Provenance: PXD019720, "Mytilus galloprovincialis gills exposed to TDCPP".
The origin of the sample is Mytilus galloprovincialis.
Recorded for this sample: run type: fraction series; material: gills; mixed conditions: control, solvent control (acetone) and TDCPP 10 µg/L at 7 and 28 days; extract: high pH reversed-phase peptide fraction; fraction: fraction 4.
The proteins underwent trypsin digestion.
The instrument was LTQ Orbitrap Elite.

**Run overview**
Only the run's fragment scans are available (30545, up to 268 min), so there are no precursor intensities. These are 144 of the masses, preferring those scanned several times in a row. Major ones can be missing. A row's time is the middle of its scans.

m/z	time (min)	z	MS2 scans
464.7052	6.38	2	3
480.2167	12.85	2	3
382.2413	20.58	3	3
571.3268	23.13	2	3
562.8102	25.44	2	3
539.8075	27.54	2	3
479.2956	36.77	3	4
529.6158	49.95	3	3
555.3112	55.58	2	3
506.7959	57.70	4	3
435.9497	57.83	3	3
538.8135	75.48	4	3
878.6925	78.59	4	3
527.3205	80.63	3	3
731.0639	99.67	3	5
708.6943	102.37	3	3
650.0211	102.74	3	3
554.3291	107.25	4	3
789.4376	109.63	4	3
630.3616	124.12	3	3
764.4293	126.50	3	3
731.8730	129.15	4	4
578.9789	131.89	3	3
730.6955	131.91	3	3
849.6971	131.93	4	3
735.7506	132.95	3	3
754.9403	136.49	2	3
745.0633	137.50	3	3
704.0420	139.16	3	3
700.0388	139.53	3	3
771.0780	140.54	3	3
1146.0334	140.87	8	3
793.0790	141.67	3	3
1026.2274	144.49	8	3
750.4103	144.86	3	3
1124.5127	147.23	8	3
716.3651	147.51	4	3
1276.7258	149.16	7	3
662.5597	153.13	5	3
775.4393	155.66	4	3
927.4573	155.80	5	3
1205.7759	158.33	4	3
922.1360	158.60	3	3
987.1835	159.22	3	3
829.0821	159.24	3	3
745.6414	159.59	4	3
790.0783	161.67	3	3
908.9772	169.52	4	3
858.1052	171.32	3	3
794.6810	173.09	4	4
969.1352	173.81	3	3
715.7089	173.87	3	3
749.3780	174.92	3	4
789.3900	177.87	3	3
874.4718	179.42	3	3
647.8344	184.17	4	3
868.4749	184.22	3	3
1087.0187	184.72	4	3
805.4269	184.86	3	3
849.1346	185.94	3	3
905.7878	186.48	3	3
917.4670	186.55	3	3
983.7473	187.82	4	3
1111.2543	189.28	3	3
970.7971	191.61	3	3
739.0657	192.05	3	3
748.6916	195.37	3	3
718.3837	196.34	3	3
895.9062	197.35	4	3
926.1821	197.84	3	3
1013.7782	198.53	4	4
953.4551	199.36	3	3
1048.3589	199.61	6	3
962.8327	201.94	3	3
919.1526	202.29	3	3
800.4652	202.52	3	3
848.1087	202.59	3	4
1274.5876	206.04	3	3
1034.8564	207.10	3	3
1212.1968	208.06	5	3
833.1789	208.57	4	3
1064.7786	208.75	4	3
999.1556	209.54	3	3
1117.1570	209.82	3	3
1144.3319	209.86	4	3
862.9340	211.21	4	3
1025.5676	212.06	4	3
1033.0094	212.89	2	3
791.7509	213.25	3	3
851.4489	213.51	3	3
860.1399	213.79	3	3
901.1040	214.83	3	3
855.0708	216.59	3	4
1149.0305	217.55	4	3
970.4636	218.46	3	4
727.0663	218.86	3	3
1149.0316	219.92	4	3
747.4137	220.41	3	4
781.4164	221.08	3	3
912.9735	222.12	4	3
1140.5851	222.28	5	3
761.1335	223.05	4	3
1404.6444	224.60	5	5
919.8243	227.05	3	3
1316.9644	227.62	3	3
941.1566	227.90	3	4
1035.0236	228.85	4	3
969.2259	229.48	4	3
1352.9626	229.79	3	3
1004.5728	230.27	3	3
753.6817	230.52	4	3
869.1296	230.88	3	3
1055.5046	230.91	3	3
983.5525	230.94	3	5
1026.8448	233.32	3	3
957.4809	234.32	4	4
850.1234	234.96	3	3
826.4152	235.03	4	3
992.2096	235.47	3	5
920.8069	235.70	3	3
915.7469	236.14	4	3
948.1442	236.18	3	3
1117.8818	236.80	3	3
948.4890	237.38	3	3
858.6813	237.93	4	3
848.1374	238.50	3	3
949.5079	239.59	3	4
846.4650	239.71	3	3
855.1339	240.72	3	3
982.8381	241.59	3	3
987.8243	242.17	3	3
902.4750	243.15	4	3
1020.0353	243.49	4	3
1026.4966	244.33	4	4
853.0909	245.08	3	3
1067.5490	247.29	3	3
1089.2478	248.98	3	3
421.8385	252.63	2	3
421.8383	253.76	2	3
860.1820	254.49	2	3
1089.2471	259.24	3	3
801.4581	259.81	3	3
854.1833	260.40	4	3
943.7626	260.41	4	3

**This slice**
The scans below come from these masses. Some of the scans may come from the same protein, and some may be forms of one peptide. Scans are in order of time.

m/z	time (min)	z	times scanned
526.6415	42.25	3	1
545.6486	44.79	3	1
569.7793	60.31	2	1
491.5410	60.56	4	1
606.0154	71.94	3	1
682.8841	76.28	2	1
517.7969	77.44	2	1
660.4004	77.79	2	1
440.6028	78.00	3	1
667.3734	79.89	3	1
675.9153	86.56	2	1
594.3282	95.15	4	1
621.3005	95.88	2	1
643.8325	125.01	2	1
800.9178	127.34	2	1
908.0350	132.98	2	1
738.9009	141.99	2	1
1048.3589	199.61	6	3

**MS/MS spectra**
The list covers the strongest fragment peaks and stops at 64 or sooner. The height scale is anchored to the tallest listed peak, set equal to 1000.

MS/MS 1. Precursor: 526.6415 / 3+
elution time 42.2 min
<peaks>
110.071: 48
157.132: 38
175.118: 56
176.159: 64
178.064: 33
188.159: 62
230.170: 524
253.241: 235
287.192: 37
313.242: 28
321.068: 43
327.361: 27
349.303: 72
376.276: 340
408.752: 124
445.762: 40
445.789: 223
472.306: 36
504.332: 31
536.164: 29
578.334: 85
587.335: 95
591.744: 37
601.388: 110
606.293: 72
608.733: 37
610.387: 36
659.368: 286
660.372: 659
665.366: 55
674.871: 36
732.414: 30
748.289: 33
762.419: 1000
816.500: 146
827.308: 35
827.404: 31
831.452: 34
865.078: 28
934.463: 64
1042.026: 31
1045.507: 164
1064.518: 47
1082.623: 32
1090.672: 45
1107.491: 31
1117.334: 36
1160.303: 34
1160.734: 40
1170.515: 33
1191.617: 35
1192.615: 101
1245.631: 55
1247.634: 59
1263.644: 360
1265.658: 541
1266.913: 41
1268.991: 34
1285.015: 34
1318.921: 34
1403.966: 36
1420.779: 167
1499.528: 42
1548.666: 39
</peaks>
Candidates:
1. [+229.1629]-GK[+229.1629]GDPSSDK[+229.1629] (confident)
Explained peaks:
<peaks>
110.071: 48 (?)
157.132: 38 (?)
175.118: 56 (?)
176.159: 64 (?)
178.064: 33 (?)
188.159: 62 (?)
230.170: 524 (tag ion)
253.241: 235 (?)
287.192: 37 (b1)
313.242: 28 (?)
321.068: 43 (?)
327.361: 27 (?)
349.303: 72 (?)
376.276: 340 (y1)
408.752: 124 (b4++)
445.762: 40 (?)
445.789: 223 (?)
472.306: 36 (?)
504.332: 31 (?)
536.164: 29 (?)
578.334: 85 (y3)
587.335: 95 (?)
591.744: 37 (?)
601.388: 110 (?)
606.293: 72 (?)
608.733: 37 (?)
610.387: 36 (?)
659.368: 286 (?)
660.372: 659 (?)
665.366: 55 (y4)
674.871: 36 (?)
732.414: 30 (?)
748.289: 33 (?)
762.419: 1000 (y5)
816.500: 146 (b4)
827.308: 35 (?)
827.404: 31 (?)
831.452: 34 (?)
865.078: 28 (?)
934.463: 64 (y7)
1042.026: 31 (?)
1045.507: 164 (?)
1064.518: 47 (?)
1082.623: 32 (?)
1090.672: 45 (?)
1107.491: 31 (?)
1117.334: 36 (?)
1160.303: 34 (?)
1160.734: 40 (?)
1170.515: 33 (?)
1191.617: 35 (?)
1192.615: 101 (?)
1245.631: 55 (?)
1247.634: 59 (?)
1263.644: 360 (?)
1265.658: 541 (?)
1266.913: 41 (?)
1268.991: 34 (?)
1285.015: 34 (?)
1318.921: 34 (?)
1403.966: 36 (?)
1420.779: 167 (?)
1499.528: 42 (?)
1548.666: 39 (?)
</peaks>

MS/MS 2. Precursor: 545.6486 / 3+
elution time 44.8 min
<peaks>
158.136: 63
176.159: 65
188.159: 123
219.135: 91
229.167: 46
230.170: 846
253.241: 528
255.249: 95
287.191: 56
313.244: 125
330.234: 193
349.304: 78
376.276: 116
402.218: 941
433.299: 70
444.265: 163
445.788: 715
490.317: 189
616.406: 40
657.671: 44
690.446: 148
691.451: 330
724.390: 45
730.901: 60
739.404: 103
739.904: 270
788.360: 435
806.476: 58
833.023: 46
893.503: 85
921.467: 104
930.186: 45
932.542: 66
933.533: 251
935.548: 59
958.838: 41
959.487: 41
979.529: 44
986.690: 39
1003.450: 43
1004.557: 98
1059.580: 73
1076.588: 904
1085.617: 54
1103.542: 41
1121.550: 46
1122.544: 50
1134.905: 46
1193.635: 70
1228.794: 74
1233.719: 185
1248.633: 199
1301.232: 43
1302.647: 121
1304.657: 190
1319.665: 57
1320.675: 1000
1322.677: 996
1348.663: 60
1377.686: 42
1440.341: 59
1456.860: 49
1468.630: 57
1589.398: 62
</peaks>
Candidates:
1. [+229.1629]-GDPSSDK[+229.1629]GGK[+229.1629] (fairly confident)
Explained peaks:
<peaks>
158.136: 63 (?)
176.159: 65 (?)
188.159: 123 (?)
219.135: 91 (?)
229.167: 46 (?)
230.170: 846 (tag ion)
253.241: 528 (?)
255.249: 95 (?)
287.191: 56 (b1)
313.244: 125 (?)
330.234: 193 (?)
349.304: 78 (?)
376.276: 116 (y1)
402.218: 941 (b2)
433.299: 70 (y2)
444.265: 163 (?)
445.788: 715 (?)
490.317: 189 (y3)
616.406: 40 (?)
657.671: 44 (?)
690.446: 148 (?)
691.451: 330 (?)
724.390: 45 (?)
730.901: 60 (?)
739.404: 103 (?)
739.904: 270 (?)
788.360: 435 (b6)
806.476: 58 (?)
833.023: 46 (?)
893.503: 85 (?)
921.467: 104 (?)
930.186: 45 (?)
932.542: 66 (?)
933.533: 251 (?)
935.548: 59 (?)
958.838: 41 (?)
959.487: 41 (?)
979.529: 44 (?)
986.690: 39 (?)
1003.450: 43 (?)
1004.557: 98 (?)
1059.580: 73 (?)
1076.588: 904 (?)
1085.617: 54 (?)
1103.542: 41 (?)
1121.550: 46 (?)
1122.544: 50 (?)
1134.905: 46 (?)
1193.635: 70 (?)
1228.794: 74 (?)
1233.719: 185 (y8)
1248.633: 199 (?)
1301.232: 43 (?)
1302.647: 121 (?)
1304.657: 190 (?)
1319.665: 57 (?)
1320.675: 1000 (?)
1322.677: 996 (?)
1348.663: 60 (?)
1377.686: 42 (?)
1440.341: 59 (?)
1456.860: 49 (?)
1468.630: 57 (?)
1589.398: 62 (?)
</peaks>

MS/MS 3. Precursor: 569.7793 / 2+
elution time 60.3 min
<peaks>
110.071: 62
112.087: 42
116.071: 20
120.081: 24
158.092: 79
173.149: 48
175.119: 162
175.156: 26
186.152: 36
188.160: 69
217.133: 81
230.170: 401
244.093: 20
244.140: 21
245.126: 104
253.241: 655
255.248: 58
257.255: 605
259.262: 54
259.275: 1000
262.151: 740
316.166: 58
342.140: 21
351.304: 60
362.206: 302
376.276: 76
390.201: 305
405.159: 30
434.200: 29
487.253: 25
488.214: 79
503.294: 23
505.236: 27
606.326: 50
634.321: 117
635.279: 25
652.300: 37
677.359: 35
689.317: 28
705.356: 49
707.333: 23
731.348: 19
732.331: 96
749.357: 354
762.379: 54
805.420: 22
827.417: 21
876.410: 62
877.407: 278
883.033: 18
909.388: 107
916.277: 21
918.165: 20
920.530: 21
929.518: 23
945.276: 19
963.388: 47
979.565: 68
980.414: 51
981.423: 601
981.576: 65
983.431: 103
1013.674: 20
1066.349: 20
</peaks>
Candidates:
1. [+229.1629]-C[+57.0215]PFAGDSR (confident)
Explained peaks:
<peaks>
110.071: 62 (?)
112.087: 42 (immonium R-NH3)
116.071: 20 (?)
120.081: 24 (immonium F)
158.092: 79 (y1-NH3)
173.149: 48 (?)
175.119: 162 (y1)
175.156: 26 (?)
186.152: 36 (?)
188.160: 69 (?)
217.133: 81 (?)
230.170: 401 (tag ion)
244.093: 20 (int. AGD)
244.140: 21 (y2-H2O)
245.126: 104 (y2-NH3)
253.241: 655 (?)
255.248: 58 (?)
257.255: 605 (?)
259.262: 54 (?)
259.275: 1000 (?)
262.151: 740 (y2)
316.166: 58 (int. PFA)
342.140: 21 (?)
351.304: 60 (?)
362.206: 302 (a1)
376.276: 76 (?)
390.201: 305 (b1)
405.159: 30 (?)
434.200: 29 (y4)
487.253: 25 (b2)
488.214: 79 (y5-NH3)
503.294: 23 (?)
505.236: 27 (y5)
606.326: 50 (a3)
634.321: 117 (b3)
635.279: 25 (y6-NH3)
652.300: 37 (y6)
677.359: 35 (a4)
689.317: 28 (?)
705.356: 49 (b4)
707.333: 23 (?)
731.348: 19 (y7-H2O)
732.331: 96 (y7-NH3)
749.357: 354 (y7)
762.379: 54 (b5)
805.420: 22 (?)
827.417: 21 (?)
876.410: 62 (?)
877.407: 278 (b6)
883.033: 18 (?)
909.388: 107 (?)
916.277: 21 (?)
918.165: 20 (?)
920.530: 21 (?)
929.518: 23 (?)
945.276: 19 (?)
963.388: 47 (?)
979.565: 68 (?)
980.414: 51 (?)
981.423: 601 (?)
981.576: 65 (?)
983.431: 103 (?)
1013.674: 20 (?)
1066.349: 20 (?)
</peaks>

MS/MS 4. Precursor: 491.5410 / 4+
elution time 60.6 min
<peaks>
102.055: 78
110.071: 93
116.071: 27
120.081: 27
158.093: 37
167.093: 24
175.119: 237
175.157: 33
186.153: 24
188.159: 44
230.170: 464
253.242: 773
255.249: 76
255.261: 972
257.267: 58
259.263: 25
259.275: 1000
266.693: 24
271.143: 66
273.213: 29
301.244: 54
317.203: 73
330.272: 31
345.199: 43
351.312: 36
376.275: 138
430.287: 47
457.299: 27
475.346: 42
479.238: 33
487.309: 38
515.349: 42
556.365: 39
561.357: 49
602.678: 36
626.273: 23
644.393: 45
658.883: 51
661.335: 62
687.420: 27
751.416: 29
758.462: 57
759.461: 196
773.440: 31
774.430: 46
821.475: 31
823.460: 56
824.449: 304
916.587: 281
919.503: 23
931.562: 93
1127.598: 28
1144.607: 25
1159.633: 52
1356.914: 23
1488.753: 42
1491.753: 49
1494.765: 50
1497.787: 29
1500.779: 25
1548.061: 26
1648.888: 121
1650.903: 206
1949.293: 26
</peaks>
Candidates:
1. [+229.1629]-SK[+229.1629]EQLEEEK[+229.1629]R (fairly confident)
Explained peaks:
<peaks>
102.055: 78 (immonium E)
110.071: 93 (?)
116.071: 27 (?)
120.081: 27 (?)
158.093: 37 (y1-NH3)
167.093: 24 (?)
175.119: 237 (y1)
175.157: 33 (?)
186.153: 24 (?)
188.159: 44 (?)
230.170: 464 (tag ion)
253.242: 773 (?)
255.249: 76 (?)
255.261: 972 (?)
257.267: 58 (?)
259.263: 25 (?)
259.275: 1000 (?)
266.693: 24 (y2++)
271.143: 66 (?)
273.213: 29 (?)
301.244: 54 (?)
317.203: 73 (b1)
330.272: 31 (?)
345.199: 43 (?)
351.312: 36 (?)
376.275: 138 (?)
430.287: 47 (?)
457.299: 27 (?)
475.346: 42 (?)
479.238: 33 (?)
487.309: 38 (?)
515.349: 42 (y2-NH3)
556.365: 39 (?)
561.357: 49 (?)
602.678: 36 (?)
626.273: 23 (?)
644.393: 45 (y3-NH3)
658.883: 51 (?)
661.335: 62 (?)
687.420: 27 (?)
751.416: 29 (?)
758.462: 57 (?)
759.461: 196 (?)
773.440: 31 (y4-NH3)
774.430: 46 (?)
821.475: 31 (?)
823.460: 56 (?)
824.449: 304 (?)
916.587: 281 (?)
919.503: 23 (y5)
931.562: 93 (b4)
1127.598: 28 (?)
1144.607: 25 (?)
1159.633: 52 (?)
1356.914: 23 (?)
1488.753: 42 (?)
1491.753: 49 (?)
1494.765: 50 (?)
1497.787: 29 (?)
1500.779: 25 (?)
1548.061: 26 (?)
1648.888: 121 (?)
1650.903: 206 (?)
1949.293: 26 (?)
</peaks>

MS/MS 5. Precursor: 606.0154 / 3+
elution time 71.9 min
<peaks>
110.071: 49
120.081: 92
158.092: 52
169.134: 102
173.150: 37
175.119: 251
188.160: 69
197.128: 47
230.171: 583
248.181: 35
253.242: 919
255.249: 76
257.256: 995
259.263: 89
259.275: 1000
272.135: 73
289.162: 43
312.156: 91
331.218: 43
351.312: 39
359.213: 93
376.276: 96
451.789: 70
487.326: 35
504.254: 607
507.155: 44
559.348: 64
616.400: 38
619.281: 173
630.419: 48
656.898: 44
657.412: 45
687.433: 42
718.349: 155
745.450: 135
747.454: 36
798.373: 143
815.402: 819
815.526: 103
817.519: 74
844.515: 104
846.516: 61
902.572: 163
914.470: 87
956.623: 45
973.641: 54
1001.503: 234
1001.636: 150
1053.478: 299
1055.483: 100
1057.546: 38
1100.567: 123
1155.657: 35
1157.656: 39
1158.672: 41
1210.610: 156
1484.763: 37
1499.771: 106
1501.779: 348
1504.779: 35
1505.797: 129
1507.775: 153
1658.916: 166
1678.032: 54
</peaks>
Candidates:
1. [+229.1629]-EK[+229.1629]VSVPVDTNNR (confident)
Explained peaks:
<peaks>
110.071: 49 (?)
120.081: 92 (?)
158.092: 52 (y1-NH3)
169.134: 102 (?)
173.150: 37 (?)
175.119: 251 (y1)
188.160: 69 (?)
197.128: 47 (?)
230.171: 583 (tag ion)
248.181: 35 (?)
253.242: 919 (?)
255.249: 76 (?)
257.256: 995 (?)
259.263: 89 (?)
259.275: 1000 (?)
272.135: 73 (y2-NH3)
289.162: 43 (y2)
312.156: 91 (int. PVD)
331.218: 43 (a1)
351.312: 39 (?)
359.213: 93 (b1)
376.276: 96 (?)
451.789: 70 (b4++)
487.326: 35 (?)
504.254: 607 (y4)
507.155: 44 (?)
559.348: 64 (?)
616.400: 38 (?)
619.281: 173 (y5)
630.419: 48 (?)
656.898: 44 (b8++)
657.412: 45 (?)
687.433: 42 (?)
718.349: 155 (y6)
745.450: 135 (?)
747.454: 36 (?)
798.373: 143 (y7-NH3)
815.402: 819 (y7)
815.526: 103 (?)
817.519: 74 (?)
844.515: 104 (?)
846.516: 61 (?)
902.572: 163 (b4)
914.470: 87 (y8)
956.623: 45 (?)
973.641: 54 (a5)
1001.503: 234 (y9)
1001.636: 150 (b5)
1053.478: 299 (?)
1055.483: 100 (?)
1057.546: 38 (?)
1100.567: 123 (y10)
1155.657: 35 (?)
1157.656: 39 (?)
1158.672: 41 (?)
1210.610: 156 (?)
1484.763: 37 (?)
1499.771: 106 (?)
1501.779: 348 (?)
1504.779: 35 (?)
1505.797: 129 (?)
1507.775: 153 (?)
1658.916: 166 (?)
1678.032: 54 (?)
</peaks>

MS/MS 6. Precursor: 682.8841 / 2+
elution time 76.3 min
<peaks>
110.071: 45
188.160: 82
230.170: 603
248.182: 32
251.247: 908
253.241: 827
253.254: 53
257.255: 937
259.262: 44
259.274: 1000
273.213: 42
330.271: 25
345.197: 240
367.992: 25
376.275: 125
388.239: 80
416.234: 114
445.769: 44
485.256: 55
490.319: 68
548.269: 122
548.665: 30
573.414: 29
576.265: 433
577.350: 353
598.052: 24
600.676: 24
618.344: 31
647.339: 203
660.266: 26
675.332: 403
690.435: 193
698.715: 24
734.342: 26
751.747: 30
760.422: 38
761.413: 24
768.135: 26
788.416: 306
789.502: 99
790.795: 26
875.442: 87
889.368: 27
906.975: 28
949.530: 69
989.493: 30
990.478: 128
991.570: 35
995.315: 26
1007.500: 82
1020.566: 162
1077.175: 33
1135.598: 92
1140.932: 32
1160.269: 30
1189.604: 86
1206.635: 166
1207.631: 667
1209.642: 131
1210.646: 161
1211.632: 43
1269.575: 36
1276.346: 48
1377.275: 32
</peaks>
Candidates:
1. [+229.1629]-DAC[+57.0215]VISNK[+229.1629] (confident)
Explained peaks:
<peaks>
110.071: 45 (?)
188.160: 82 (?)
230.170: 603 (tag ion)
248.182: 32 (?)
251.247: 908 (?)
253.241: 827 (?)
253.254: 53 (?)
257.255: 937 (?)
259.262: 44 (?)
259.274: 1000 (?)
273.213: 42 (?)
330.271: 25 (?)
345.197: 240 (b1)
367.992: 25 (?)
376.275: 125 (y1)
388.239: 80 (a2)
416.234: 114 (b2)
445.769: 44 (?)
485.256: 55 (?)
490.319: 68 (y2)
548.269: 122 (a3)
548.665: 30 (?)
573.414: 29 (?)
576.265: 433 (b3)
577.350: 353 (y3)
598.052: 24 (?)
600.676: 24 (?)
618.344: 31 (?)
647.339: 203 (a4)
660.266: 26 (?)
675.332: 403 (b4)
690.435: 193 (y4)
698.715: 24 (?)
734.342: 26 (?)
751.747: 30 (?)
760.422: 38 (a5)
761.413: 24 (?)
768.135: 26 (?)
788.416: 306 (b5)
789.502: 99 (y5)
790.795: 26 (?)
875.442: 87 (b6)
889.368: 27 (?)
906.975: 28 (?)
949.530: 69 (y6)
989.493: 30 (b7)
990.478: 128 (?)
991.570: 35 (?)
995.315: 26 (?)
1007.500: 82 (?)
1020.566: 162 (y7)
1077.175: 33 (?)
1135.598: 92 (?)
1140.932: 32 (?)
1160.269: 30 (?)
1189.604: 86 (?)
1206.635: 166 (?)
1207.631: 667 (?)
1209.642: 131 (?)
1210.646: 161 (?)
1211.632: 43 (?)
1269.575: 36 (?)
1276.346: 48 (?)
1377.275: 32 (?)
</peaks>

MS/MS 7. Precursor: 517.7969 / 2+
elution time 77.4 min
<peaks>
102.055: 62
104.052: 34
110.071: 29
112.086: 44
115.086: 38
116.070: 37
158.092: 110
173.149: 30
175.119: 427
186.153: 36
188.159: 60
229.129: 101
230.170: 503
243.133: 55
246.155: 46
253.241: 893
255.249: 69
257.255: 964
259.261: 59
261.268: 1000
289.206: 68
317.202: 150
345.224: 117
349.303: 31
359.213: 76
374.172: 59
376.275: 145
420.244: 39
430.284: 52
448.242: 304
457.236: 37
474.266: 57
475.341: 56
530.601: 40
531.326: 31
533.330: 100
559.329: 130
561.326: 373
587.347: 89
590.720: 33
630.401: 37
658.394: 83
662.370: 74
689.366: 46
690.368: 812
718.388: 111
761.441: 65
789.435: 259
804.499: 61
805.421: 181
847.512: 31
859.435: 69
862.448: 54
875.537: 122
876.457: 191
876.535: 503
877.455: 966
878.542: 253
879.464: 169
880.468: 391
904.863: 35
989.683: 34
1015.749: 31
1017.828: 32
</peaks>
Candidates:
1. [+229.1629]-SMIEVAR (confident)
Explained peaks:
<peaks>
102.055: 62 (immonium E)
104.052: 34 (immonium M)
110.071: 29 (?)
112.086: 44 (immonium R-NH3)
115.086: 38 (?)
116.070: 37 (?)
158.092: 110 (y1-NH3)
173.149: 30 (?)
175.119: 427 (y1)
186.153: 36 (?)
188.159: 60 (?)
229.129: 101 (y2-NH3)
230.170: 503 (tag ion)
243.133: 55 (?)
246.155: 46 (y2)
253.241: 893 (?)
255.249: 69 (?)
257.255: 964 (?)
259.261: 59 (?)
261.268: 1000 (?)
289.206: 68 (a1)
317.202: 150 (b1)
345.224: 117 (y3)
349.303: 31 (?)
359.213: 76 (?)
374.172: 59 (int. MIE)
376.275: 145 (?)
420.244: 39 (a2)
430.284: 52 (?)
448.242: 304 (b2)
457.236: 37 (y4-NH3)
474.266: 57 (y4)
475.341: 56 (?)
530.601: 40 (?)
531.326: 31 (?)
533.330: 100 (a3)
559.329: 130 (?)
561.326: 373 (b3)
587.347: 89 (y5)
590.720: 33 (?)
630.401: 37 (?)
658.394: 83 (?)
662.370: 74 (a4)
689.366: 46 (?)
690.368: 812 (b4)
718.388: 111 (y6)
761.441: 65 (a5)
789.435: 259 (b5)
804.499: 61 (?)
805.421: 181 (?)
847.512: 31 (?)
859.435: 69 (?)
862.448: 54 (?)
875.537: 122 (?)
876.457: 191 (?)
876.535: 503 (?)
877.455: 966 (?)
878.542: 253 (?)
879.464: 169 (?)
880.468: 391 (?)
904.863: 35 (?)
989.683: 34 (?)
1015.749: 31 (?)
1017.828: 32 (?)
</peaks>

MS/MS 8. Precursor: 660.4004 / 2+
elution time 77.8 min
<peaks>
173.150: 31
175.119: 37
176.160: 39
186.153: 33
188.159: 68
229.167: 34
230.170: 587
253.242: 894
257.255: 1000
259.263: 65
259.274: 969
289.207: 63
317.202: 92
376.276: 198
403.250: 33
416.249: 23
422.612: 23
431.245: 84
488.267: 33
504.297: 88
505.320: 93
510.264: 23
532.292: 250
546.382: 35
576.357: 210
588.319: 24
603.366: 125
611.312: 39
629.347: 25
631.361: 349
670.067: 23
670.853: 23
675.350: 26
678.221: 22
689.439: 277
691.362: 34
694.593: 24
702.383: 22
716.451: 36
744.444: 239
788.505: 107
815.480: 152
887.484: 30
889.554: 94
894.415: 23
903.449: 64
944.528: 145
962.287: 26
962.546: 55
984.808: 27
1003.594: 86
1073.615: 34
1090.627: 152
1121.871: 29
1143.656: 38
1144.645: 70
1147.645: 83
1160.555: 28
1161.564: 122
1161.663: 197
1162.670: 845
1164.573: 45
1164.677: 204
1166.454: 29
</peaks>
Candidates:
1. [+229.1629]-SNTVLAEK[+229.1629] (confident)
Explained peaks:
<peaks>
173.150: 31 (?)
175.119: 37 (?)
176.160: 39 (?)
186.153: 33 (?)
188.159: 68 (?)
229.167: 34 (?)
230.170: 587 (tag ion)
253.242: 894 (?)
257.255: 1000 (?)
259.263: 65 (?)
259.274: 969 (?)
289.207: 63 (a1)
317.202: 92 (b1)
376.276: 198 (y1)
403.250: 33 (a2)
416.249: 23 (?)
422.612: 23 (?)
431.245: 84 (b2)
488.267: 33 (?)
504.297: 88 (a3)
505.320: 93 (y2)
510.264: 23 (?)
532.292: 250 (b3)
546.382: 35 (?)
576.357: 210 (y3)
588.319: 24 (?)
603.366: 125 (a4)
611.312: 39 (?)
629.347: 25 (?)
631.361: 349 (b4)
670.067: 23 (?)
670.853: 23 (?)
675.350: 26 (?)
678.221: 22 (?)
689.439: 277 (y4)
691.362: 34 (?)
694.593: 24 (?)
702.383: 22 (?)
716.451: 36 (a5)
744.444: 239 (b5)
788.505: 107 (y5)
815.480: 152 (b6)
887.484: 30 (?)
889.554: 94 (y6)
894.415: 23 (?)
903.449: 64 (?)
944.528: 145 (b7)
962.287: 26 (?)
962.546: 55 (?)
984.808: 27 (?)
1003.594: 86 (y7)
1073.615: 34 (?)
1090.627: 152 (?)
1121.871: 29 (?)
1143.656: 38 (?)
1144.645: 70 (?)
1147.645: 83 (?)
1160.555: 28 (?)
1161.564: 122 (?)
1161.663: 197 (?)
1162.670: 845 (?)
1164.573: 45 (?)
1164.677: 204 (?)
1166.454: 29 (?)
</peaks>

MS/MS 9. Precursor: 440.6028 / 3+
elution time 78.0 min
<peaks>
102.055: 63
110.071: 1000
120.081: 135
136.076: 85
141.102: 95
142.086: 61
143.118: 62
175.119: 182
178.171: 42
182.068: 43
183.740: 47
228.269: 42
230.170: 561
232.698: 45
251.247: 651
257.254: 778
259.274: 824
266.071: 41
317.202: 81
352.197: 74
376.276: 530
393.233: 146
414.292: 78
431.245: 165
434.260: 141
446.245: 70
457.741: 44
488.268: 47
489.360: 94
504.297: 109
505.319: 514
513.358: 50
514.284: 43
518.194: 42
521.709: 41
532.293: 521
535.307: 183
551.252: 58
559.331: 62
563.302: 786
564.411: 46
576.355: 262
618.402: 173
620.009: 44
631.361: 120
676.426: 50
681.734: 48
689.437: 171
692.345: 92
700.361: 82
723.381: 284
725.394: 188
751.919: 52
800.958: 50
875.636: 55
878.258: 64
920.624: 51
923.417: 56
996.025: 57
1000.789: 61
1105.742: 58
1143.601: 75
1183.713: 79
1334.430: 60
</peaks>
Same neutral mass as scan 8, in a different charge state and at about the same time. Shared peaks include scan 8's b1, b2, b3, b4, y1, y2, y3 and y4.
Candidates:
1. [+229.1629]-SNTVLAEK[+229.1629] (confident)
Explained peaks:
<peaks>
102.055: 63 (immonium E)
110.071: 1000 (?)
120.081: 135 (?)
136.076: 85 (?)
141.102: 95 (?)
142.086: 61 (?)
143.118: 62 (?)
175.119: 182 (?)
178.171: 42 (?)
182.068: 43 (?)
183.740: 47 (?)
228.269: 42 (?)
230.170: 561 (tag ion)
232.698: 45 (?)
251.247: 651 (?)
257.254: 778 (?)
259.274: 824 (?)
266.071: 41 (?)
317.202: 81 (b1)
352.197: 74 (?)
376.276: 530 (y1)
393.233: 146 (?)
414.292: 78 (?)
431.245: 165 (b2)
434.260: 141 (?)
446.245: 70 (?)
457.741: 44 (?)
488.268: 47 (?)
489.360: 94 (?)
504.297: 109 (a3)
505.319: 514 (y2)
513.358: 50 (?)
514.284: 43 (b3-H2O)
518.194: 42 (?)
521.709: 41 (?)
532.293: 521 (b3)
535.307: 183 (?)
551.252: 58 (?)
559.331: 62 (y3-NH3)
563.302: 786 (?)
564.411: 46 (?)
576.355: 262 (y3)
618.402: 173 (?)
620.009: 44 (?)
631.361: 120 (b4)
676.426: 50 (?)
681.734: 48 (?)
689.437: 171 (y4)
692.345: 92 (?)
700.361: 82 (?)
723.381: 284 (?)
725.394: 188 (?)
751.919: 52 (?)
800.958: 50 (?)
875.636: 55 (?)
878.258: 64 (?)
920.624: 51 (?)
923.417: 56 (?)
996.025: 57 (?)
1000.789: 61 (?)
1105.742: 58 (?)
1143.601: 75 (?)
1183.713: 79 (?)
1334.430: 60 (?)
</peaks>

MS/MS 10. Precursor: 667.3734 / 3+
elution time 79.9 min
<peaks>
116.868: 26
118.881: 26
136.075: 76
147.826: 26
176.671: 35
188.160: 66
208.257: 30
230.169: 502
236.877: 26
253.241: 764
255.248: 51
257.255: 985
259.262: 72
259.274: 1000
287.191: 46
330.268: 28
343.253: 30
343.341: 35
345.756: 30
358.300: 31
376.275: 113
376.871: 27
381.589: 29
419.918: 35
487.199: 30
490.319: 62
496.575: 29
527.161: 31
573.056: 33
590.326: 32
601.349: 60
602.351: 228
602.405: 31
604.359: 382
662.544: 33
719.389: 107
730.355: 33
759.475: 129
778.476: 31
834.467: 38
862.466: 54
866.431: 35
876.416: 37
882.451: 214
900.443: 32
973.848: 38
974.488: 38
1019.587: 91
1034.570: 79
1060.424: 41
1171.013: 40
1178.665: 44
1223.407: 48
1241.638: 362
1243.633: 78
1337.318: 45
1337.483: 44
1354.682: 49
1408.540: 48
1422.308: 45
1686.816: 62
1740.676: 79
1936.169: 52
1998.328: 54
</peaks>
Candidates:
1. [+229.1629]-GK[+229.1629]DPYVYDNNK[+229.1629] (confident)
Explained peaks:
<peaks>
116.868: 26 (?)
118.881: 26 (?)
136.075: 76 (immonium Y)
147.826: 26 (?)
176.671: 35 (?)
188.160: 66 (?)
208.257: 30 (?)
230.169: 502 (tag ion)
236.877: 26 (?)
253.241: 764 (?)
255.248: 51 (?)
257.255: 985 (?)
259.262: 72 (?)
259.274: 1000 (?)
287.191: 46 (b1)
330.268: 28 (?)
343.253: 30 (?)
343.341: 35 (?)
345.756: 30 (?)
358.300: 31 (?)
376.275: 113 (y1)
376.871: 27 (?)
381.589: 29 (?)
419.918: 35 (?)
487.199: 30 (?)
490.319: 62 (y2)
496.575: 29 (?)
527.161: 31 (?)
573.056: 33 (?)
590.326: 32 (?)
601.349: 60 (?)
602.351: 228 (?)
602.405: 31 (?)
604.359: 382 (y3)
662.544: 33 (?)
719.389: 107 (y4)
730.355: 33 (?)
759.475: 129 (b3)
778.476: 31 (?)
834.467: 38 (?)
862.466: 54 (?)
866.431: 35 (?)
876.416: 37 (?)
882.451: 214 (y5)
900.443: 32 (?)
973.848: 38 (?)
974.488: 38 (?)
1019.587: 91 (b5)
1034.570: 79 (?)
1060.424: 41 (?)
1171.013: 40 (?)
1178.665: 44 (?)
1223.407: 48 (?)
1241.638: 362 (y8)
1243.633: 78 (?)
1337.318: 45 (?)
1337.483: 44 (?)
1354.682: 49 (?)
1408.540: 48 (?)
1422.308: 45 (?)
1686.816: 62 (?)
1740.676: 79 (?)
1936.169: 52 (?)
1998.328: 54 (?)
</peaks>

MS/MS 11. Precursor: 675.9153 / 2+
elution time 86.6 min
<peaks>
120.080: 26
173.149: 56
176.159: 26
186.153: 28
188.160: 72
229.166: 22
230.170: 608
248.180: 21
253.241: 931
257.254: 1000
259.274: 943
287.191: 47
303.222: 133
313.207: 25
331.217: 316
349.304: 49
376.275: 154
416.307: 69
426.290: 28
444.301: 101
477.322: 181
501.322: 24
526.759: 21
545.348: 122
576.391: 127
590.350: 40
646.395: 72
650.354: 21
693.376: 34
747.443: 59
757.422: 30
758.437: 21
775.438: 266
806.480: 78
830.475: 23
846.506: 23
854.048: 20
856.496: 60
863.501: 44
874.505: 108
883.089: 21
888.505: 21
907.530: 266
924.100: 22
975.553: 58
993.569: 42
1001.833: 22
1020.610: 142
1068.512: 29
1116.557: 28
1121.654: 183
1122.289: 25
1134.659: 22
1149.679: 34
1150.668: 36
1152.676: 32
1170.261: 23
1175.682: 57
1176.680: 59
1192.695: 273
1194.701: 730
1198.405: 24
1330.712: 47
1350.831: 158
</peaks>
Candidates:
1. [+229.1629]-TITETVTK[+229.1629] (confident)
Explained peaks:
<peaks>
120.080: 26 (?)
173.149: 56 (?)
176.159: 26 (?)
186.153: 28 (?)
188.160: 72 (?)
229.166: 22 (?)
230.170: 608 (tag ion)
248.180: 21 (?)
253.241: 931 (?)
257.254: 1000 (?)
259.274: 943 (?)
287.191: 47 (?)
303.222: 133 (a1)
313.207: 25 (?)
331.217: 316 (b1)
349.304: 49 (?)
376.275: 154 (y1)
416.307: 69 (a2)
426.290: 28 (b2-H2O)
444.301: 101 (b2)
477.322: 181 (y2)
501.322: 24 (?)
526.759: 21 (?)
545.348: 122 (b3)
576.391: 127 (y3)
590.350: 40 (?)
646.395: 72 (?)
650.354: 21 (?)
693.376: 34 (?)
747.443: 59 (a5)
757.422: 30 (b5-H2O)
758.437: 21 (?)
775.438: 266 (b5)
806.480: 78 (y5)
830.475: 23 (?)
846.506: 23 (a6)
854.048: 20 (?)
856.496: 60 (b6-H2O)
863.501: 44 (?)
874.505: 108 (b6)
883.089: 21 (?)
888.505: 21 (?)
907.530: 266 (y6)
924.100: 22 (?)
975.553: 58 (b7)
993.569: 42 (?)
1001.833: 22 (?)
1020.610: 142 (y7)
1068.512: 29 (?)
1116.557: 28 (?)
1121.654: 183 (?)
1122.289: 25 (?)
1134.659: 22 (?)
1149.679: 34 (?)
1150.668: 36 (?)
1152.676: 32 (?)
1170.261: 23 (?)
1175.682: 57 (?)
1176.680: 59 (?)
1192.695: 273 (?)
1194.701: 730 (?)
1198.405: 24 (?)
1330.712: 47 (?)
1350.831: 158 (?)
</peaks>

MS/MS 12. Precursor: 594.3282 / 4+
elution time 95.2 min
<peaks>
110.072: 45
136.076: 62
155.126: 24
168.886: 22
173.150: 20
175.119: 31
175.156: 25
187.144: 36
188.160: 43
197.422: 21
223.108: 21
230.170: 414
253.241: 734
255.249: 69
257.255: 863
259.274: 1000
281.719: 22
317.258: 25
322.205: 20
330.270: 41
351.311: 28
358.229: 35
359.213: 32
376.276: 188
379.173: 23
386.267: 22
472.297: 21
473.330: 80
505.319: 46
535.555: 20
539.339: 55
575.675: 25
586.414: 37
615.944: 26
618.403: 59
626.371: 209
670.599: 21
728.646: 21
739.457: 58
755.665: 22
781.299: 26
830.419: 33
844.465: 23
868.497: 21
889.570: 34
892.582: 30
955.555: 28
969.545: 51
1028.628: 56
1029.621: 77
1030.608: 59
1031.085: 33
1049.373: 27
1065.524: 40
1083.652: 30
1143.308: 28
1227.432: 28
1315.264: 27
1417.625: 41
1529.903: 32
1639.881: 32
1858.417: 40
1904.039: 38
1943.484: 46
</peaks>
Candidates:
1. [+229.1629]-VRDDDSMK[+229.1629]TEISYK[+229.1629] (fairly confident)
Explained peaks:
<peaks>
110.072: 45 (?)
136.076: 62 (immonium Y)
155.126: 24 (?)
168.886: 22 (?)
173.150: 20 (?)
175.119: 31 (?)
175.156: 25 (?)
187.144: 36 (?)
188.160: 43 (?)
197.422: 21 (?)
223.108: 21 (?)
230.170: 414 (tag ion)
253.241: 734 (?)
255.249: 69 (?)
257.255: 863 (?)
259.274: 1000 (?)
281.719: 22 (?)
317.258: 25 (?)
322.205: 20 (?)
330.270: 41 (?)
351.311: 28 (?)
358.229: 35 (?)
359.213: 32 (?)
376.276: 188 (y1)
379.173: 23 (?)
386.267: 22 (?)
472.297: 21 (?)
473.330: 80 (?)
505.319: 46 (?)
535.555: 20 (?)
539.339: 55 (y2)
575.675: 25 (?)
586.414: 37 (?)
615.944: 26 (?)
618.403: 59 (?)
626.371: 209 (y3)
670.599: 21 (?)
728.646: 21 (?)
739.457: 58 (y4)
755.665: 22 (?)
781.299: 26 (?)
830.419: 33 (b5)
844.465: 23 (?)
868.497: 21 (y5)
889.570: 34 (?)
892.582: 30 (?)
955.555: 28 (?)
969.545: 51 (y6)
1028.628: 56 (?)
1029.621: 77 (?)
1030.608: 59 (?)
1031.085: 33 (?)
1049.373: 27 (?)
1065.524: 40 (?)
1083.652: 30 (?)
1143.308: 28 (?)
1227.432: 28 (?)
1315.264: 27 (?)
1417.625: 41 (?)
1529.903: 32 (?)
1639.881: 32 (?)
1858.417: 40 (?)
1904.039: 38 (?)
1943.484: 46 (?)
</peaks>

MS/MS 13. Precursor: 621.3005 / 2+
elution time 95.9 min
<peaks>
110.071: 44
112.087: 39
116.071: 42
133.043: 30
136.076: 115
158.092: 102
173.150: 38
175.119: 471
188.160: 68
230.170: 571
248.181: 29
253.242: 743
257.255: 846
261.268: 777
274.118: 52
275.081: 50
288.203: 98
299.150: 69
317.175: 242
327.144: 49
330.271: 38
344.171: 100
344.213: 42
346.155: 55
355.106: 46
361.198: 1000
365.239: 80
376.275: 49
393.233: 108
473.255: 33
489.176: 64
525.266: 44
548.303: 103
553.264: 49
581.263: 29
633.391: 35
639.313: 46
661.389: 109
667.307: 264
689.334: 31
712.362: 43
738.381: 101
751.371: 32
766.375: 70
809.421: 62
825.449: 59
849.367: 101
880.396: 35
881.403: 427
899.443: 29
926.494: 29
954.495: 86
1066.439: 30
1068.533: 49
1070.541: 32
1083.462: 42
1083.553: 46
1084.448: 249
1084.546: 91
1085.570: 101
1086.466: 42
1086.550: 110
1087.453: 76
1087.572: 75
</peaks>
Candidates:
1. [+229.1629]-YC[+57.0215]GGVDWR (confident)
Explained peaks:
<peaks>
110.071: 44 (?)
112.087: 39 (immonium R-NH3)
116.071: 42 (?)
133.043: 30 (immonium C(cam))
136.076: 115 (immonium Y)
158.092: 102 (y1-NH3)
173.150: 38 (?)
175.119: 471 (y1)
188.160: 68 (?)
230.170: 571 (tag ion)
248.181: 29 (?)
253.242: 743 (?)
257.255: 846 (?)
261.268: 777 (?)
274.118: 52 (?)
275.081: 50 (int. C[+57.0215]GG)
288.203: 98 (?)
299.150: 69 (?)
317.175: 242 (?)
327.144: 49 (?)
330.271: 38 (?)
344.171: 100 (y2-NH3)
344.213: 42 (?)
346.155: 55 (?)
355.106: 46 (?)
361.198: 1000 (y2)
365.239: 80 (a1)
376.275: 49 (?)
393.233: 108 (b1)
473.255: 33 (?)
489.176: 64 (?)
525.266: 44 (a2)
548.303: 103 (?)
553.264: 49 (b2)
581.263: 29 (?)
633.391: 35 (?)
639.313: 46 (a4)
661.389: 109 (?)
667.307: 264 (b4)
689.334: 31 (y6)
712.362: 43 (?)
738.381: 101 (a5)
751.371: 32 (?)
766.375: 70 (b5)
809.421: 62 (?)
825.449: 59 (?)
849.367: 101 (y7)
880.396: 35 (?)
881.403: 427 (b6)
899.443: 29 (?)
926.494: 29 (?)
954.495: 86 (?)
1066.439: 30 (?)
1068.533: 49 (?)
1070.541: 32 (?)
1083.462: 42 (?)
1083.553: 46 (?)
1084.448: 249 (?)
1084.546: 91 (?)
1085.570: 101 (?)
1086.466: 42 (?)
1086.550: 110 (?)
1087.453: 76 (?)
1087.572: 75 (?)
</peaks>

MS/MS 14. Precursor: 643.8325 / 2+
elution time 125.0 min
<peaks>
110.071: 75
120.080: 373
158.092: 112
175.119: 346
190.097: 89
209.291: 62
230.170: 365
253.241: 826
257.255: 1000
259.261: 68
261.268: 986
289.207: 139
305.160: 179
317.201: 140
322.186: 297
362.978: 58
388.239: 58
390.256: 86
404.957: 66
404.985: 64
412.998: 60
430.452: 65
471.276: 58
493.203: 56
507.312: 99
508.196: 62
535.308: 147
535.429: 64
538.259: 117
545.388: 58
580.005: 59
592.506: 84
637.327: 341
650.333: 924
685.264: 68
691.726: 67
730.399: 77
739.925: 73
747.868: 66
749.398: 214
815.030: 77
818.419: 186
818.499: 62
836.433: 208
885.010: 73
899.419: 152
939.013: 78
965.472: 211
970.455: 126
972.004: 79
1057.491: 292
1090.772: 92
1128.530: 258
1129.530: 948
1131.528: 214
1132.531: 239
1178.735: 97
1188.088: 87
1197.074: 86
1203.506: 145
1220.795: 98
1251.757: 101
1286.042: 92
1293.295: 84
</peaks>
Candidates:
1. [+229.1629]-SAFDVSEFR (confident)
Explained peaks:
<peaks>
110.071: 75 (?)
120.080: 373 (immonium F)
158.092: 112 (y1-NH3)
175.119: 346 (y1)
190.097: 89 (?)
209.291: 62 (?)
230.170: 365 (tag ion)
253.241: 826 (?)
257.255: 1000 (?)
259.261: 68 (?)
261.268: 986 (?)
289.207: 139 (a1)
305.160: 179 (y2-NH3)
317.201: 140 (b1)
322.186: 297 (y2)
362.978: 58 (?)
388.239: 58 (b2)
390.256: 86 (?)
404.957: 66 (?)
404.985: 64 (?)
412.998: 60 (?)
430.452: 65 (?)
471.276: 58 (?)
493.203: 56 (?)
507.312: 99 (a3)
508.196: 62 (?)
535.308: 147 (b3)
535.429: 64 (?)
538.259: 117 (y4)
545.388: 58 (?)
580.005: 59 (?)
592.506: 84 (?)
637.327: 341 (y5)
650.333: 924 (b4)
685.264: 68 (?)
691.726: 67 (?)
730.399: 77 (?)
739.925: 73 (?)
747.868: 66 (?)
749.398: 214 (b5)
815.030: 77 (?)
818.419: 186 (b6-H2O)
818.499: 62 (?)
836.433: 208 (b6)
885.010: 73 (?)
899.419: 152 (y7)
939.013: 78 (?)
965.472: 211 (b7)
970.455: 126 (y8)
972.004: 79 (?)
1057.491: 292 (?)
1090.772: 92 (?)
1128.530: 258 (?)
1129.530: 948 (?)
1131.528: 214 (?)
1132.531: 239 (?)
1178.735: 97 (?)
1188.088: 87 (?)
1197.074: 86 (?)
1203.506: 145 (?)
1220.795: 98 (?)
1251.757: 101 (?)
1286.042: 92 (?)
1293.295: 84 (?)
</peaks>

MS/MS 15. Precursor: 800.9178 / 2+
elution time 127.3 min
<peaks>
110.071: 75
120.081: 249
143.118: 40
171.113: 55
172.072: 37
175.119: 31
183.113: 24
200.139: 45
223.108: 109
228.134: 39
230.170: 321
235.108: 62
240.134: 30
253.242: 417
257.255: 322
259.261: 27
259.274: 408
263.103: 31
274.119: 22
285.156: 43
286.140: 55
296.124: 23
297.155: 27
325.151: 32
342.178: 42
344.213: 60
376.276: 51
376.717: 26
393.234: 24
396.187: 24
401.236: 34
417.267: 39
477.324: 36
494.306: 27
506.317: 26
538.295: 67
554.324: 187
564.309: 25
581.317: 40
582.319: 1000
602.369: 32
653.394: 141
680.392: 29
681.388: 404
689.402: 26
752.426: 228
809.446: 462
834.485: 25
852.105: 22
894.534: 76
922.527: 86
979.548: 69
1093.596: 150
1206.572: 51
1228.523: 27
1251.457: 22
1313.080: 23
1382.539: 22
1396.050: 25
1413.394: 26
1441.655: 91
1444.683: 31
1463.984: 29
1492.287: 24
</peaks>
Candidates:
1. [+229.1629]-NTHVAGIGNIGDFG (confident)
Explained peaks:
<peaks>
110.071: 75 (immonium H)
120.081: 249 (immonium F)
143.118: 40 (int. VA-CO)
171.113: 55 (int. VA)
172.072: 37 (int. GN)
175.119: 31 (?)
183.113: 24 (?)
200.139: 45 (int. NI-CO)
223.108: 109 (y2)
228.134: 39 (int. NI)
230.170: 321 (tag ion)
235.108: 62 (int. DF-CO)
240.134: 30 (?)
253.242: 417 (?)
257.255: 322 (?)
259.261: 27 (?)
259.274: 408 (?)
263.103: 31 (int. DF)
274.119: 22 (?)
285.156: 43 (int. IGN)
286.140: 55 (int. IGD)
296.124: 23 (?)
297.155: 27 (?)
325.151: 32 (?)
342.178: 42 (int. GIGN)
344.213: 60 (b1)
376.276: 51 (?)
376.717: 26 (?)
393.234: 24 (?)
396.187: 24 (?)
401.236: 34 (?)
417.267: 39 (a2)
477.324: 36 (?)
494.306: 27 (?)
506.317: 26 (?)
538.295: 67 (b9-H2O++)
554.324: 187 (a3)
564.309: 25 (b3-H2O)
581.317: 40 (?)
582.319: 1000 (b3)
602.369: 32 (?)
653.394: 141 (a4)
680.392: 29 (?)
681.388: 404 (b4)
689.402: 26 (?)
752.426: 228 (b5)
809.446: 462 (b6)
834.485: 25 (?)
852.105: 22 (?)
894.534: 76 (a7)
922.527: 86 (b7)
979.548: 69 (b8)
1093.596: 150 (b9)
1206.572: 51 (?)
1228.523: 27 (?)
1251.457: 22 (?)
1313.080: 23 (?)
1382.539: 22 (?)
1396.050: 25 (?)
1413.394: 26 (?)
1441.655: 91 (?)
1444.683: 31 (?)
1463.984: 29 (?)
1492.287: 24 (?)
</peaks>

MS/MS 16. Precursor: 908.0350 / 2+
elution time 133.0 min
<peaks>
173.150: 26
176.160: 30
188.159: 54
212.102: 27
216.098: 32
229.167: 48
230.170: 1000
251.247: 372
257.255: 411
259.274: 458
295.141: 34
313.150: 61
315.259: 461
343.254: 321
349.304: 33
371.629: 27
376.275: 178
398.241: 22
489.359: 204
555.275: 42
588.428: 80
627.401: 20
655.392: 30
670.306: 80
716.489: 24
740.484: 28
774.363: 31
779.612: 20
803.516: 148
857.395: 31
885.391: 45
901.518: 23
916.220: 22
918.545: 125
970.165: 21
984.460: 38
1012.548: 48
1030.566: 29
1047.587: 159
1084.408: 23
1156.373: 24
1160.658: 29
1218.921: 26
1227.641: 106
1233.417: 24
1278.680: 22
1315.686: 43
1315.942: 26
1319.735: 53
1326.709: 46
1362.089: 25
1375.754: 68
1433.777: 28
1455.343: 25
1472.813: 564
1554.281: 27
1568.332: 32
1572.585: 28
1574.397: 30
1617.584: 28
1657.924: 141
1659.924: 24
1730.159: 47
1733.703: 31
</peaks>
Candidates:
1. [+229.1629]-IPGGTIEDSQVLK[+229.1629] (confident)
Explained peaks:
<peaks>
173.150: 26 (?)
176.160: 30 (?)
188.159: 54 (?)
212.102: 27 (int. PGG)
216.098: 32 (int. SQ)
229.167: 48 (?)
230.170: 1000 (tag ion)
251.247: 372 (?)
257.255: 411 (?)
259.274: 458 (?)
295.141: 34 (?)
313.150: 61 (int. PGGT)
315.259: 461 (a1)
343.254: 321 (b1)
349.304: 33 (?)
371.629: 27 (?)
376.275: 178 (y1)
398.241: 22 (?)
489.359: 204 (y2)
555.275: 42 (int. PGGTIE)
588.428: 80 (y3)
627.401: 20 (a5)
655.392: 30 (b5)
670.306: 80 (?)
716.489: 24 (y4)
740.484: 28 (?)
774.363: 31 (?)
779.612: 20 (?)
803.516: 148 (y5)
857.395: 31 (?)
885.391: 45 (?)
901.518: 23 (y6-NH3)
916.220: 22 (?)
918.545: 125 (y6)
970.165: 21 (?)
984.460: 38 (?)
1012.548: 48 (b8)
1030.566: 29 (y7-NH3)
1047.587: 159 (y7)
1084.408: 23 (?)
1156.373: 24 (?)
1160.658: 29 (?)
1218.921: 26 (?)
1227.641: 106 (b10)
1233.417: 24 (?)
1278.680: 22 (?)
1315.686: 43 (?)
1315.942: 26 (?)
1319.735: 53 (?)
1326.709: 46 (b11)
1362.089: 25 (?)
1375.754: 68 (y11)
1433.777: 28 (?)
1455.343: 25 (?)
1472.813: 564 (y12)
1554.281: 27 (?)
1568.332: 32 (?)
1572.585: 28 (?)
1574.397: 30 (?)
1617.584: 28 (?)
1657.924: 141 (?)
1659.924: 24 (?)
1730.159: 47 (?)
1733.703: 31 (?)
</peaks>

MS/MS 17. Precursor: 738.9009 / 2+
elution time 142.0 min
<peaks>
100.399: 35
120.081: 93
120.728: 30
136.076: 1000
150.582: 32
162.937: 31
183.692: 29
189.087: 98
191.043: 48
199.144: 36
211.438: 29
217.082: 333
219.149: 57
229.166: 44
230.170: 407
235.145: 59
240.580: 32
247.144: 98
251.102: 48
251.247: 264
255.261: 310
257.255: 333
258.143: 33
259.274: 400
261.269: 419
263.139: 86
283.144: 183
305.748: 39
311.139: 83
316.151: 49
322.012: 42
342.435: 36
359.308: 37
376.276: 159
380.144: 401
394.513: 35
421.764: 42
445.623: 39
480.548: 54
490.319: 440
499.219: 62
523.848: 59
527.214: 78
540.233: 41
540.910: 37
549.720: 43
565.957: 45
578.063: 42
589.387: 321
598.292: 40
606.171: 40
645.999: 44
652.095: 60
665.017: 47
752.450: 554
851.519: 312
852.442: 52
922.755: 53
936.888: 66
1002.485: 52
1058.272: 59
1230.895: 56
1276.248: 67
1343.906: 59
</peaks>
Candidates:
1. TDYFVVYVNK[+229.1629] (confident)
Explained peaks:
<peaks>
100.399: 35 (?)
120.081: 93 (immonium F)
120.728: 30 (?)
136.076: 1000 (immonium Y)
150.582: 32 (?)
162.937: 31 (?)
183.692: 29 (?)
189.087: 98 (a2)
191.043: 48 (?)
199.144: 36 (int. VV)
211.438: 29 (?)
217.082: 333 (b2)
219.149: 57 (int. FV-CO)
229.166: 44 (?)
230.170: 407 (tag ion)
235.145: 59 (int. VY-CO)
240.580: 32 (?)
247.144: 98 (int. FV)
251.102: 48 (?)
251.247: 264 (?)
255.261: 310 (?)
257.255: 333 (?)
258.143: 33 (?)
259.274: 400 (?)
261.269: 419 (?)
263.139: 86 (int. VY)
283.144: 183 (int. YF-CO)
305.748: 39 (?)
311.139: 83 (int. YF)
316.151: 49 (?)
322.012: 42 (?)
342.435: 36 (?)
359.308: 37 (?)
376.276: 159 (y1)
380.144: 401 (b3)
394.513: 35 (?)
421.764: 42 (?)
445.623: 39 (?)
480.548: 54 (?)
490.319: 440 (y2)
499.219: 62 (a4)
523.848: 59 (?)
527.214: 78 (b4)
540.233: 41 (?)
540.910: 37 (?)
549.720: 43 (?)
565.957: 45 (?)
578.063: 42 (?)
589.387: 321 (y3)
598.292: 40 (?)
606.171: 40 (?)
645.999: 44 (?)
652.095: 60 (?)
665.017: 47 (?)
752.450: 554 (y4)
851.519: 312 (y5)
852.442: 52 (?)
922.755: 53 (?)
936.888: 66 (?)
1002.485: 52 (?)
1058.272: 59 (?)
1230.895: 56 (?)
1276.248: 67 (?)
1343.906: 59 (?)
</peaks>

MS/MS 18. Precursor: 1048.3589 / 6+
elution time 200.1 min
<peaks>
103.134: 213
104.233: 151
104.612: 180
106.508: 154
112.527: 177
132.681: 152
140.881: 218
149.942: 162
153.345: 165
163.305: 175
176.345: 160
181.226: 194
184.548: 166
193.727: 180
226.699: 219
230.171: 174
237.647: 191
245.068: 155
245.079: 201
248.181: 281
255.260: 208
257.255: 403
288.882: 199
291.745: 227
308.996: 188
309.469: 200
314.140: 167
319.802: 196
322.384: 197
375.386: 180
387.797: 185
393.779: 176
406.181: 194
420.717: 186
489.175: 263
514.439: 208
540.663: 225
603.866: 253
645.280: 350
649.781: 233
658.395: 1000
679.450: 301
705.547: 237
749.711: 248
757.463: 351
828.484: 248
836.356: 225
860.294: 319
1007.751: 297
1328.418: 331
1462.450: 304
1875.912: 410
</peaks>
Candidates: none found

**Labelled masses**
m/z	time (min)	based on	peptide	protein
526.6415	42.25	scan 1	[+229.1629]-GK[+229.1629]GDPSSDK[+229.1629]	Uncharacterized protein (A0A8B6CPT7)
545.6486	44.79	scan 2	[+229.1629]-GDPSSDK[+229.1629]GGK[+229.1629]	Uncharacterized protein (A0A8B6CPT7)
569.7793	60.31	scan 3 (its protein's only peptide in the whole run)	[+229.1629]-C[+57.0215]PFAGDSR	Peroxidase (A0A8B6GSJ9) (rests on one peptide)
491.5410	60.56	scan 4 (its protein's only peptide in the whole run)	[+229.1629]-SK[+229.1629]EQLEEEK[+229.1629]R	Troponin T, fast skeletal muscle (A0A8B6H9B9) (rests on one peptide)
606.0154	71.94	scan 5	[+229.1629]-EK[+229.1629]VSVPVDTNNR	T-complex protein 1 subunit gamma (A0A8B6E7D7)
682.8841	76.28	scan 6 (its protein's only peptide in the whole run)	[+229.1629]-DAC[+57.0215]VISNK[+229.1629]	Transmembrane 9 superfamily member (A0A8B6CSF5) (rests on one peptide)
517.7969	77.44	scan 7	[+229.1629]-SMIEVAR	T-complex protein 1 subunit gamma (A0A8B6E7D7)
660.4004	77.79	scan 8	[+229.1629]-SNTVLAEK[+229.1629]	CD80-like immunoglobulin C2-set domain-containing protein (A0A8B6GVE1)
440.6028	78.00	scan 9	[+229.1629]-SNTVLAEK[+229.1629]	CD80-like immunoglobulin C2-set domain-containing protein (A0A8B6GVE1)
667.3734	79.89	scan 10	[+229.1629]-GK[+229.1629]DPYVYDNNK[+229.1629]	Uncharacterized protein (A0A8B6H523)
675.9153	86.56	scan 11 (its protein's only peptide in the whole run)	[+229.1629]-TITETVTK[+229.1629]	Titin (A0A8B6D7X2) (rests on one peptide)
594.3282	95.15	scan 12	[+229.1629]-VRDDDSMK[+229.1629]TEISYK[+229.1629]	CD80-like immunoglobulin C2-set domain-containing protein (A0A8B6GVE1)
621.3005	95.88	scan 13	[+229.1629]-YC[+57.0215]GGVDWR	Eukaryotic translation initiation factor 3 subunit D (A0A8B6EC57)
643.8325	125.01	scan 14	[+229.1629]-SAFDVSEFR	Uncharacterized protein (A0A8B6H523)
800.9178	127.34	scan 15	[+229.1629]-NTHVAGIGNIGDFG	Uncharacterized protein (A0A8B6F1R7)
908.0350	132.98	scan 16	[+229.1629]-IPGGTIEDSQVLK[+229.1629]	T-complex protein 1 subunit gamma (A0A8B6E7D7)
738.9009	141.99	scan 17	TDYFVVYVNK[+229.1629]	CD80-like immunoglobulin C2-set domain-containing protein (A0A8B6GVE1)
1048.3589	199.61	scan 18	unknown	-

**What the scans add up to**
- Scans 1 and 2: 2 peptides of Uncharacterized protein (MGAL_10B067069, A0A8B6CPT7). These scans cover residues 5-16 of its 318 residues.
- Scans 5, 7 and 16: 3 peptides of T-complex protein 1 subunit gamma (MGAL_10B045518, A0A8B6E7D7). These scans cover residues 68-74, 128-139 and 194-206 of its 540 residues.
- Scans 8, 9, 12 and 17: 3 peptides of CD80-like immunoglobulin C2-set domain-containing protein (MGAL_10B046992, A0A8B6GVE1). These scans cover residues 122-129, 237-250 and 340-349 of its 387 residues.
- Scans 10 and 14: 2 peptides of Uncharacterized protein (MGAL_10B012551, A0A8B6H523). These scans cover residues 233-241 and 2125-2135 of its 2183 residues.